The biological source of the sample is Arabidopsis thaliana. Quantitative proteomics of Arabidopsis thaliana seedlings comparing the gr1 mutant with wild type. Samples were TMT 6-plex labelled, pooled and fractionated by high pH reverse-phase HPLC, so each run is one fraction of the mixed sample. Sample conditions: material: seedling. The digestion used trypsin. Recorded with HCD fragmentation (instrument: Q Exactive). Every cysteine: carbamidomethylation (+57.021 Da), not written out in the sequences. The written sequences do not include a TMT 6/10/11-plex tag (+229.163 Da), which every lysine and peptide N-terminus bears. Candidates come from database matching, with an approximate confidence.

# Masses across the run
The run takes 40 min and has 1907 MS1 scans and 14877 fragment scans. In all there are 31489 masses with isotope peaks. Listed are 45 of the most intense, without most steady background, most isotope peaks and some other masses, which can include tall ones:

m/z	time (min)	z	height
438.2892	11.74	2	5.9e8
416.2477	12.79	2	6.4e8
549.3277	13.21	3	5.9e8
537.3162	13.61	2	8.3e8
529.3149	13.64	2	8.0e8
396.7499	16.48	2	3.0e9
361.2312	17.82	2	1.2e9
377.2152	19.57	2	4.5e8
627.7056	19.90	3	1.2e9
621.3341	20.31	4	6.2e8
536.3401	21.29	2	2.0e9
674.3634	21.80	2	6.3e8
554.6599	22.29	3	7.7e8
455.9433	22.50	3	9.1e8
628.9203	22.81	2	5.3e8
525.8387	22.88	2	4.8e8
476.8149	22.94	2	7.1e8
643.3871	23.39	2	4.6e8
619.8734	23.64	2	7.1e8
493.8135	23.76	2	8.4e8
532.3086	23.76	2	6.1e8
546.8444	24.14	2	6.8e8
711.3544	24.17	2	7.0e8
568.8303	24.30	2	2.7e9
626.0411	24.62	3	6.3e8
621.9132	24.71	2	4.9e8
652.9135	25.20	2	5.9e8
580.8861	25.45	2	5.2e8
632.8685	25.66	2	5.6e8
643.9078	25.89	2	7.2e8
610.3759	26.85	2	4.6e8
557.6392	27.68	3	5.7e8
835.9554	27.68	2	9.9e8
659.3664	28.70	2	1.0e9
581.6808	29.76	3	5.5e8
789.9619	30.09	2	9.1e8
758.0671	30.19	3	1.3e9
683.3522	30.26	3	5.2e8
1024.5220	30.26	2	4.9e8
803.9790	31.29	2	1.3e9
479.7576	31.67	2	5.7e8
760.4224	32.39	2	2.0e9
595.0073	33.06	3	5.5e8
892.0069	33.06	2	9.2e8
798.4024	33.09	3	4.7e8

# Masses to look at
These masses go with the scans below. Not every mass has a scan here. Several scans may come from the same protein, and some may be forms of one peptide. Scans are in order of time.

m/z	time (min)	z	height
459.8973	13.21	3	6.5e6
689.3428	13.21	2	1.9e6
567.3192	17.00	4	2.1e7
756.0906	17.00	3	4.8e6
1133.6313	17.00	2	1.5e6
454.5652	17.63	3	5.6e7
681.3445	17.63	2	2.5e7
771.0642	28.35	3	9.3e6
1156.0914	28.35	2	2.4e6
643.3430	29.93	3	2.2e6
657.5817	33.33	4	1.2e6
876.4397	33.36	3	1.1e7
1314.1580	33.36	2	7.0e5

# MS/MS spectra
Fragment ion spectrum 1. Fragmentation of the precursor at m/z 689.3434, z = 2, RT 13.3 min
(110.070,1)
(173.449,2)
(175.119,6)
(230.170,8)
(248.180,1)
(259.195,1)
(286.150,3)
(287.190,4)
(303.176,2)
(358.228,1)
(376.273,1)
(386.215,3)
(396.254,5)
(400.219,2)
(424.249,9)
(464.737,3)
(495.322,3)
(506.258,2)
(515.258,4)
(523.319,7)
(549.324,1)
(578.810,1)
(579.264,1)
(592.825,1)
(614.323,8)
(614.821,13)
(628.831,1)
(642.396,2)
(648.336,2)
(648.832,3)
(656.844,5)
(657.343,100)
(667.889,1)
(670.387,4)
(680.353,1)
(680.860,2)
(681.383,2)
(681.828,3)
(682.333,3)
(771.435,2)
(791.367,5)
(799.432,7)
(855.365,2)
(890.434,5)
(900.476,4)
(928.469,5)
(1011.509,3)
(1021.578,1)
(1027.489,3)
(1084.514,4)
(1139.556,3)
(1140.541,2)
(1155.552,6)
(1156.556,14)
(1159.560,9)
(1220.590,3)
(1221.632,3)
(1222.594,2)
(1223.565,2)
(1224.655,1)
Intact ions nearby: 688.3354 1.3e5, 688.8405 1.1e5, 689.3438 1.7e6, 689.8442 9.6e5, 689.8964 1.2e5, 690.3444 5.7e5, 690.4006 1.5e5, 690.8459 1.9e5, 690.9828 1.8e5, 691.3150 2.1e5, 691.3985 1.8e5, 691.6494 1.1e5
Marked peaks:
* 175.12 = y1
* 303.18 = y2
* 855.37 = y6
* 287.19 = b1
* 424.25 = b2
* 523.32 = b3
* 670.39 = b4
* 799.43 = b5
* 400.22 = b5^2
* 928.47 = b6
* 464.74 = b6^2
* 286.15 = y2-17
* 386.22 = y3-64
* 515.26 = y4-64
* 791.37 = y6-64
* 890.43 = y7-64
* 1027.49 = y8-64
* 1011.51 = b7-64
* 259.20 = a1
* 396.25 = a2
* 495.32 = a3
* 642.40 = a4
* 771.44 = a5
* 900.48 = a6
* 657.34 = prec-64^2
* 110.07 = immonium H
* 230.17 = whole tag
Best match: GHVFEEM[Oxidation]QR (confidence 99%)
Source protein: Elongation factor 2 (LOS1, Q9ASR1)

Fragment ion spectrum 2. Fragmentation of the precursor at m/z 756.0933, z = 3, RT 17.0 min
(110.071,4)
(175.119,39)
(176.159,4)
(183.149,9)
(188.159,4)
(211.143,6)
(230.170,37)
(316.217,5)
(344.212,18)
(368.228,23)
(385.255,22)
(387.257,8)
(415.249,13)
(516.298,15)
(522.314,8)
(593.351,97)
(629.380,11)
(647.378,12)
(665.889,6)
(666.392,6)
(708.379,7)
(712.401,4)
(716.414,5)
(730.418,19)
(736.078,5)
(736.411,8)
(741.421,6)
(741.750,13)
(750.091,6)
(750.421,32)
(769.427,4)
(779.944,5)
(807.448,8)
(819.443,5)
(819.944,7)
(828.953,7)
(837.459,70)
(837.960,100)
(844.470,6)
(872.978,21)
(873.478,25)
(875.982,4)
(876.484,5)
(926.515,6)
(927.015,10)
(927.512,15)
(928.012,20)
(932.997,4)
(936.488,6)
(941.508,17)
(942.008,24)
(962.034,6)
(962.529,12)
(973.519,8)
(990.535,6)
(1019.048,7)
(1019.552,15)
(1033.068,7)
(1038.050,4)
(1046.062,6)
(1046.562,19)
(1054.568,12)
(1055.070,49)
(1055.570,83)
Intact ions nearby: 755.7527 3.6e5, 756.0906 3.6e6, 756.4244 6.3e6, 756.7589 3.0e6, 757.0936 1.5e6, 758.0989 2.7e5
Marked peaks:
* 175.12 = y1
* 385.26 = y3
* 522.31 = y4
* 593.35 = y5
* 708.38 = y6
* 807.45 = y7
* 936.49 = y8
* 647.38 = y9^2
* 819.44 = y12^2
* 875.98 = y13^2
* 926.52 = y14^2
* 962.03 = y15^2
* 344.21 = b1
* 415.25 = b2
* 516.30 = b3
* 629.38 = b4
* 844.47 = b6
* 973.52 = b7
* 665.89 = b8^2
* 779.94 = b10^2
* 837.46 = b11^2
* 872.98 = b12^2
* 941.51 = b13^2
* 368.23 = y3-17
* 828.95 = b11-17^2
* 933.00 = b13-17^2
* 1038.05 = b15-17^2
* 316.22 = a1
* 387.26 = a2
* 750.09 = prec-18^3
* 750.42 = prec-17^3
* 183.15 = internal PI-28
* 211.14 = internal PI
* 110.07 = immonium H
* 230.17 = whole tag
* 666.39 = b8^2 13C
* 819.94 = y12^2 13C
* 837.96 = b11^2 13C
* 873.48 = b12^2 13C
* 876.48 = y13^2 13C
* 927.02 = y14^2 13C
* 927.51 = y14^2 13C2
* 928.01 = y14^2 13C3
* 942.01 = b13^2 13C
* 962.53 = y15^2 13C
Best match: NATLTNEKEVDAHPIR (confidence 65%); else NATLTNEKEVDAHPLR (confidence 20%)
Source protein: Elongation factor 2 (LOS1, Q9ASR1)

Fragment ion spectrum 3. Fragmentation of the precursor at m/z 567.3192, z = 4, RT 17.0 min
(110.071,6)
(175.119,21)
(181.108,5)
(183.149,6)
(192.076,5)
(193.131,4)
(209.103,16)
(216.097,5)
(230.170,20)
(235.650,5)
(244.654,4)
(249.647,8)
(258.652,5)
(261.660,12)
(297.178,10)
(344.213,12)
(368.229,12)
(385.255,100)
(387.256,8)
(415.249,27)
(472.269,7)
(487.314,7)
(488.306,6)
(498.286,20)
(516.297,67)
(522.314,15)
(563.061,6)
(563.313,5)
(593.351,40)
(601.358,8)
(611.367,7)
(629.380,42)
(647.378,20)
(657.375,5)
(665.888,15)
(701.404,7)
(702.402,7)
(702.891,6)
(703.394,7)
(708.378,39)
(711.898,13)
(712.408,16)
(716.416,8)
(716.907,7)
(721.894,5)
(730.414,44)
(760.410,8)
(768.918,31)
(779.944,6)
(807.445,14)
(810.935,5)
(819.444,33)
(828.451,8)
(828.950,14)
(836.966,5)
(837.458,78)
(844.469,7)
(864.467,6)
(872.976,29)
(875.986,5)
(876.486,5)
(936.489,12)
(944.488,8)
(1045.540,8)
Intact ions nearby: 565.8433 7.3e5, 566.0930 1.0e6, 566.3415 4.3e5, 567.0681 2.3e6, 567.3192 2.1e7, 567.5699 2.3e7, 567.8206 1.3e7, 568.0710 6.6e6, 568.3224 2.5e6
Marked peaks:
* 175.12 = y1
* 385.26 = y3
* 193.13 = y3^2
* 522.31 = y4
* 261.66 = y4^2
* 593.35 = y5
* 297.18 = y5^2
* 708.38 = y6
* 807.45 = y7
* 936.49 = y8
* 647.38 = y9^2
* 711.90 = y10^2
* 768.92 = y11^2
* 819.44 = y12^2
* 875.99 = y13^2
* 344.21 = b1
* 415.25 = b2
* 516.30 = b3
* 629.38 = b4
* 844.47 = b6
* 665.89 = b8^2
* 730.41 = b9^2
* 779.94 = b10^2
* 837.46 = b11^2
* 872.98 = b12^2
* 368.23 = y3-17
* 702.89 = y10-18^2
* 760.41 = y11-17^2
* 810.94 = y12-17^2
* 498.29 = b3-18
* 611.37 = b4-18
* 657.38 = b8-17^2
* 721.89 = b9-17^2
* 828.45 = b11-18^2
* 828.95 = b11-17^2
* 864.47 = b12-17^2
* 387.26 = a2
* 488.31 = a3
* 563.06 = prec-17^4
* 181.11 = internal AH-28
* 209.10 = internal AH
* 216.10 = internal TN
* 701.40 = internal KEVD
* 702.40 = internal TNEK
* 110.07 = immonium H
* 230.17 = whole tag
* 563.31 = prec-17^4 13C
* 703.39 = y10-18^2 13C
* 876.49 = y13^2 13C
Best match: NATLTNEKEVDAHPIR (confidence 75%); else NATLTNEKEVDAHPLR (confidence 25%)
Source protein: Elongation factor 2 (LOS1, Q9ASR1)

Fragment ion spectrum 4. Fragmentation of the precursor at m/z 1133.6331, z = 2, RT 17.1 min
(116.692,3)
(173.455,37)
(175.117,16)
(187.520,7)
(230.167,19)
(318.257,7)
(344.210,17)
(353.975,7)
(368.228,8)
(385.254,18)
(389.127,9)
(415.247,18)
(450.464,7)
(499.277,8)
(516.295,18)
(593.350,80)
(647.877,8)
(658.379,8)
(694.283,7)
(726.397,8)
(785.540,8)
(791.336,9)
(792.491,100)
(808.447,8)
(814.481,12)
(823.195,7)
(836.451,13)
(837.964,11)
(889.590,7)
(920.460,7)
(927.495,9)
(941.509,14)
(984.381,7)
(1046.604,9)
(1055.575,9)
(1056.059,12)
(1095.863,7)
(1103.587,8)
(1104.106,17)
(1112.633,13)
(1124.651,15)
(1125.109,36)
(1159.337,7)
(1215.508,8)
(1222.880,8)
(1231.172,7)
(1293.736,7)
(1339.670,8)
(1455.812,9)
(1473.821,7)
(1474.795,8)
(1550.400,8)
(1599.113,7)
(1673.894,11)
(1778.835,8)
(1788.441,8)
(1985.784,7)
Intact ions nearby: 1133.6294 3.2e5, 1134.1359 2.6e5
Marked peaks:
* 175.12 = y1
* 385.25 = y3
* 593.35 = y5
* 1293.74 = y9
* 344.21 = b1
* 415.25 = b2
* 516.30 = b3
* 1673.89 = b11
* 941.51 = b13^2
* 368.23 = y3-17
* 1125.11 = prec-17^2
* 230.17 = whole tag
Best match: NATLTNEKEVDAHPIR (confidence 65%); else NATLTNEKEVDAHPLR (confidence 20%)
Source protein: Elongation factor 2 (LOS1, Q9ASR1)

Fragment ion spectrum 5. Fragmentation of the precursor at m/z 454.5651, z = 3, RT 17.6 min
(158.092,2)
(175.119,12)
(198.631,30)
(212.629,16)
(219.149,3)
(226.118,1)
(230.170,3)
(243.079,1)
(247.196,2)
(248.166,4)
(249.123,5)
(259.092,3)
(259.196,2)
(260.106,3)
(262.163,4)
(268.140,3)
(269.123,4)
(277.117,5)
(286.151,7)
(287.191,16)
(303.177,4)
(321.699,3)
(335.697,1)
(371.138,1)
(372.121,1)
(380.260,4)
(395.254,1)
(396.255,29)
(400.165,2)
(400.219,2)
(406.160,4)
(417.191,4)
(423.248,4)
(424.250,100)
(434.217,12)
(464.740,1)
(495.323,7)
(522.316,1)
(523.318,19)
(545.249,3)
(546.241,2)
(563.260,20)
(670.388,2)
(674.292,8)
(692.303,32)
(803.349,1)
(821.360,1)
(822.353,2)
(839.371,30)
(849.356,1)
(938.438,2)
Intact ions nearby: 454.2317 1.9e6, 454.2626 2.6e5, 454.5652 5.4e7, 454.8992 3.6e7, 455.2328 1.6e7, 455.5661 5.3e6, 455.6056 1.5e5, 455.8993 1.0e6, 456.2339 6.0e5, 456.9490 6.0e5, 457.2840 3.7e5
Compared with scan 1, the neutral mass is about 16.00 Da lighter. The peaks in common include scan 1's b1, b2, b3, b4, b5^2, b6^2, y1 and y2. Shifted by that mass: scan 1's y6 to 839.37.
Marked peaks:
* 175.12 = y1
* 303.18 = y2
* 434.22 = y3
* 563.26 = y4
* 692.30 = y5
* 839.37 = y6
* 938.44 = y7
* 287.19 = b1
* 424.25 = b2
* 212.63 = b2^2
* 523.32 = b3
* 262.16 = b3^2
* 670.39 = b4
* 335.70 = b4^2
* 400.22 = b5^2
* 464.74 = b6^2
* 158.09 = y1-17
* 286.15 = y2-17
* 417.19 = y3-17
* 545.25 = y4-18
* 674.29 = y5-18
* 821.36 = y6-18
* 259.20 = a1
* 396.26 = a2
* 495.32 = a3
* 249.12 = internal FE-28
* 259.09 = internal EE
* 260.11 = internal MQ
* 277.12 = internal FE
* 406.16 = internal FEE
* 230.17 = whole tag
Best match: GHVFEEMQR (confidence 99%)
Source protein: Elongation factor 2 (LOS1, Q9ASR1)

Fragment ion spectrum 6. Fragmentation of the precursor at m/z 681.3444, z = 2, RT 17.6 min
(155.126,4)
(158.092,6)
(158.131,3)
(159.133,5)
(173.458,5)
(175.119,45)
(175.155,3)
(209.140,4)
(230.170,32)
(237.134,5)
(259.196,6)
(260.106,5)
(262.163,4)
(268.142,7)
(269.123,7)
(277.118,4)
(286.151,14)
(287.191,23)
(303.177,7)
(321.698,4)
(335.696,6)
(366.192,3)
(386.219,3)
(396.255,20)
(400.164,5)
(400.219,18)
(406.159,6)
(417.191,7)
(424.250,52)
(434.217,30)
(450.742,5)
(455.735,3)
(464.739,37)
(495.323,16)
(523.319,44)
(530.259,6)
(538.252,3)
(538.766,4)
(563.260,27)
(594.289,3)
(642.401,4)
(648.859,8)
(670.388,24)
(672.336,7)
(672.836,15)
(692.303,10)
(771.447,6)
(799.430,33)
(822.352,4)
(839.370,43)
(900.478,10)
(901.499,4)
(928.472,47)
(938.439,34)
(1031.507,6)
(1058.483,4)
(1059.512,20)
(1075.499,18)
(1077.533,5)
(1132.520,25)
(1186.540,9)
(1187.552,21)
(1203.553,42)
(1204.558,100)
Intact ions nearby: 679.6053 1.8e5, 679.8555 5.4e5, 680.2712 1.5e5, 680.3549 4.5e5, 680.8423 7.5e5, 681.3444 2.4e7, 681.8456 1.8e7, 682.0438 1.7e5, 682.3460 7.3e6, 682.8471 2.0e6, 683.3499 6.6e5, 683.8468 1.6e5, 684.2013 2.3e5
Same neutral mass as scan 5, in a different charge state and at about the same time. Shared peaks include that scan's b6^2, y1, y2, y3, y4, y5, y6 and y7.
Marked peaks:
* 175.12 = y1
* 303.18 = y2
* 434.22 = y3
* 563.26 = y4
* 692.30 = y5
* 839.37 = y6
* 938.44 = y7
* 1075.50 = y8
* 538.25 = y8^2
* 287.19 = b1
* 424.25 = b2
* 523.32 = b3
* 670.39 = b4
* 335.70 = b4^2
* 799.43 = b5
* 400.22 = b5^2
* 928.47 = b6
* 464.74 = b6^2
* 1059.51 = b7
* 530.26 = b7^2
* 594.29 = b8^2
* 158.09 = y1-17
* 286.15 = y2-17
* 417.19 = y3-17
* 455.74 = b6-18^2
* 259.20 = a1
* 396.26 = a2
* 495.32 = a3
* 900.48 = a6
* 672.34 = prec-18^2
* 672.84 = prec-17^2
* 209.14 = internal HV-28
* 237.13 = internal HV
* 260.11 = internal MQ
* 277.12 = internal FE
* 406.16 = internal FEE
* 230.17 = whole tag
Best match: GHVFEEMQR (confidence 99%)
Source protein: Elongation factor 2 (LOS1, Q9ASR1)

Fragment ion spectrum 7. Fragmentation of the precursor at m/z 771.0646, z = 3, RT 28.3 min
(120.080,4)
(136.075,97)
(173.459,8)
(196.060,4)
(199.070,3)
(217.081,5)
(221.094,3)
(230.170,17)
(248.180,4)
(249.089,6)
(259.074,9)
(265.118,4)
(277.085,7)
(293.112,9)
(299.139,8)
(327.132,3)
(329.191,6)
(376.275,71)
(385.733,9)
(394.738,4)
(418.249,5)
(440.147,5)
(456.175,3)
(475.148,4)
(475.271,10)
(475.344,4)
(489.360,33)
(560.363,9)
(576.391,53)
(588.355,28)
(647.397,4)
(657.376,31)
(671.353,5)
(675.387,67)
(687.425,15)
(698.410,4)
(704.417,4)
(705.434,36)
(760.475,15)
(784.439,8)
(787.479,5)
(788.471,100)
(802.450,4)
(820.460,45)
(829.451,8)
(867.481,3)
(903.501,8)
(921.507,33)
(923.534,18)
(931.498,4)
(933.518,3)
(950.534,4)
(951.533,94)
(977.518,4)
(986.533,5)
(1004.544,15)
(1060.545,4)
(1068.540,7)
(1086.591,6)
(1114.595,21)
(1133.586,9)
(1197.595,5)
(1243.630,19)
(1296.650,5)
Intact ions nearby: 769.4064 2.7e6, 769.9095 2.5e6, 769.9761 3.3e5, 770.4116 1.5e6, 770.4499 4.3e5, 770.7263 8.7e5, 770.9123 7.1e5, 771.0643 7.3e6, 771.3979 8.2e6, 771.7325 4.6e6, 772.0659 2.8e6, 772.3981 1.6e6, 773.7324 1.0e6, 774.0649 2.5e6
Marked peaks:
* 376.28 = y1
* 489.36 = y2
* 576.39 = y3
* 705.43 = y4
* 820.46 = y5
* 921.51 = y6
* 1068.54 = y7
* 1197.60 = y8
* 418.25 = b2
* 475.27 = b3
* 588.36 = b4
* 675.39 = b5
* 788.47 = b6
* 951.53 = b7
* 1114.60 = b8
* 1243.63 = b9
* 687.43 = y4-18
* 802.45 = y5-18
* 903.50 = y6-18
* 1004.54 = y7-64
* 1133.59 = y8-64
* 1296.65 = y9-64
* 657.38 = b5-18
* 933.52 = b7-18
* 560.36 = a4
* 760.48 = a6
* 923.53 = a7
* 199.07 = internal TD-18
* 217.08 = internal TD
* 221.09 = internal M[Oxidation]T-28
* 249.09 = internal M[Oxidation]T
* 259.07 = internal EM[Oxidation]-18
* 265.12 = internal YE-28
* 277.09 = internal EM[Oxidation]
* 293.11 = internal YE
* 299.14 = internal YY-28
* 327.13 = internal YY
* 440.15 = internal YEM[Oxidation]
* 456.18 = internal YYE
* 136.08 = immonium Y
* 230.17 = whole tag
Best match: STGISLYYEM[Oxidation]TDESLK (confidence 99%)
Source protein: Elongation factor 2 (LOS1, Q9ASR1)

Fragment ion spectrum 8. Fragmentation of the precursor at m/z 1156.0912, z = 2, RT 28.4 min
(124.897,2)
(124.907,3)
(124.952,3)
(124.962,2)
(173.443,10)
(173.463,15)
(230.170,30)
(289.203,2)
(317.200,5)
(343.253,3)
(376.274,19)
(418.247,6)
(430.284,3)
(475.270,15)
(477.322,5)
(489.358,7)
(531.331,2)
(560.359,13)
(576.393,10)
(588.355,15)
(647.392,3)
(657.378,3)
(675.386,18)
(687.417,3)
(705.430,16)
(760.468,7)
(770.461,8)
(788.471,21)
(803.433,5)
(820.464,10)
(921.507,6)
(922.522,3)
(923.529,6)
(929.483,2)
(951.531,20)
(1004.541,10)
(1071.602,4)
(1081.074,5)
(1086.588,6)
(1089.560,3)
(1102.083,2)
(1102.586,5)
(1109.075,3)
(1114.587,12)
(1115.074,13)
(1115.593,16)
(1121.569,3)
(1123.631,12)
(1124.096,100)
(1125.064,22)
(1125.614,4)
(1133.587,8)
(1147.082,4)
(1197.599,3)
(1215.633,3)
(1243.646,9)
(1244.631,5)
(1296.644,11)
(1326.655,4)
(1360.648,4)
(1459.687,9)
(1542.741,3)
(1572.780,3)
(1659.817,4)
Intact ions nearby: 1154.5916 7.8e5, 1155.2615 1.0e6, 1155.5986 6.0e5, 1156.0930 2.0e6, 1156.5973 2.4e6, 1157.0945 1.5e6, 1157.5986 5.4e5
Same neutral mass as scan 7, in a different charge state and at about the same time. Recurring here: scan 7's b9, y1, y2, y3, y4, y5, y6 and y8.
Marked peaks:
* 376.27 = y1
* 489.36 = y2
* 576.39 = y3
* 705.43 = y4
* 820.46 = y5
* 921.51 = y6
* 1197.60 = y8
* 1360.65 = y9
* 317.20 = b1
* 418.25 = b2
* 475.27 = b3
* 588.36 = b4
* 675.39 = b5
* 788.47 = b6
* 951.53 = b7
* 1114.59 = b8
* 1243.65 = b9
* 687.42 = y4-18
* 803.43 = y5-17
* 1004.54 = y7-64
* 1133.59 = y8-64
* 1296.64 = y9-64
* 657.38 = b5-18
* 770.46 = b6-18
* 1542.74 = b12-64
* 289.20 = a1
* 560.36 = a4
* 647.39 = a5
* 1124.10 = prec-64^2
* 1147.08 = prec-18^2
* 230.17 = whole tag
* 1115.59 = b8 13C
Best match: STGISLYYEM[Oxidation]TDESLK (confidence 99%)
Source protein: Elongation factor 2 (LOS1, Q9ASR1)

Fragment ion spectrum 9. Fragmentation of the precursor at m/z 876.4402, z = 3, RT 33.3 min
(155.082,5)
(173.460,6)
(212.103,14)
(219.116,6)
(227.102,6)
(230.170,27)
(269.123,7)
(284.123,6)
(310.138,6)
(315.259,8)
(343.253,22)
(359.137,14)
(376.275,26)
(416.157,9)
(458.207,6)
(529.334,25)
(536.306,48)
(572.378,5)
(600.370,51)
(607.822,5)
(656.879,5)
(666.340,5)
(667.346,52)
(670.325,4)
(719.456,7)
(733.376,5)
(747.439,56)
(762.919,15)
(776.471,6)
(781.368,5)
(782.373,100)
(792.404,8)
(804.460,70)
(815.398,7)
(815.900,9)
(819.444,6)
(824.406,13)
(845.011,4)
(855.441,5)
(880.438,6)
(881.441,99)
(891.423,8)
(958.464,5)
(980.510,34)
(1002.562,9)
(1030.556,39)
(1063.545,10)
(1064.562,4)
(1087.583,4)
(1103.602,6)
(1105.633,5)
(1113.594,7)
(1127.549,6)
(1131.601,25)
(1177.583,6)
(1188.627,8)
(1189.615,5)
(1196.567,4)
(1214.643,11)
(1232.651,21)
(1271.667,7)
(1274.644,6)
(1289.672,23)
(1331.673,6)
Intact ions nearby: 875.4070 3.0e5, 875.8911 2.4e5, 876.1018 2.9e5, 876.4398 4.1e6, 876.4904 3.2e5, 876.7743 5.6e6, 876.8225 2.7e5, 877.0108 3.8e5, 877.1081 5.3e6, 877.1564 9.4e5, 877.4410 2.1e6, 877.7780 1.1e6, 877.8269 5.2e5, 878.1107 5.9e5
Marked peaks:
* 376.28 = y1
* 536.31 = y2
* 667.35 = y3
* 782.37 = y4
* 881.44 = y5
* 980.51 = y6
* 1127.55 = y7
* 343.25 = b1
* 529.33 = b2
* 600.37 = b3
* 747.44 = b4
* 804.46 = b5
* 1030.56 = b7
* 1131.60 = b8
* 1232.65 = b9
* 1289.67 = b10
* 1063.55 = y7-64
* 1177.58 = y8-64
* 1274.64 = y9-64
* 1331.67 = y10-64
* 1113.59 = b8-18
* 1214.64 = b9-18
* 1271.67 = b10-18
* 315.26 = a1
* 572.38 = a3
* 1002.56 = a7
* 1103.60 = a8
* 155.08 = internal GP
* 212.10 = internal PN
* 227.10 = internal PE
* 269.12 = internal GPN
* 284.12 = internal GPE
* 359.14 = internal PNM[Oxidation]
* 416.16 = internal GPNM[Oxidation]
* 458.21 = internal PNM[Oxidation]V
* 230.17 = whole tag
Best match: IWAFGPETTGPNM[Oxidation]VVDMCK (confidence 99%)
Source protein: Elongation factor 2 (LOS1, Q9ASR1)

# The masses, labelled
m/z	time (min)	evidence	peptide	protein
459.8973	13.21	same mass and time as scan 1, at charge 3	GHVFEEM[Oxidation]QR	LOS1
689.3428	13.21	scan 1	GHVFEEM[Oxidation]QR	LOS1
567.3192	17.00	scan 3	NATLTNEKEVDAHPIR (I or L uncertain)	LOS1
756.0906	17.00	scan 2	NATLTNEKEVDAHPIR (I or L uncertain)	LOS1
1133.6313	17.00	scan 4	NATLTNEKEVDAHPIR (I or L uncertain)	LOS1
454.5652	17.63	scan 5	GHVFEEMQR	LOS1
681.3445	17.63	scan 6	GHVFEEMQR	LOS1
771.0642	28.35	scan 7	STGISLYYEM[Oxidation]TDESLK	LOS1
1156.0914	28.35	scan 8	STGISLYYEM[Oxidation]TDESLK	LOS1
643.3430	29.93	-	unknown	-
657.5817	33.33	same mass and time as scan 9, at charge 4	IWAFGPETTGPNM[Oxidation]VVDMCK	LOS1
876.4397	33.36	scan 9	IWAFGPETTGPNM[Oxidation]VVDMCK	LOS1
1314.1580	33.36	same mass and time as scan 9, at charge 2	IWAFGPETTGPNM[Oxidation]VVDMCK	LOS1

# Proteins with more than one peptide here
- Scans 1, 2, 3, 4, 5, 6, 7, 8 and 9: 4 peptides of Elongation factor 2 (LOS1, Q9ASR1). These scans cover residues 72-87, 464-479, 634-652 and 753-761 of its 843 residues.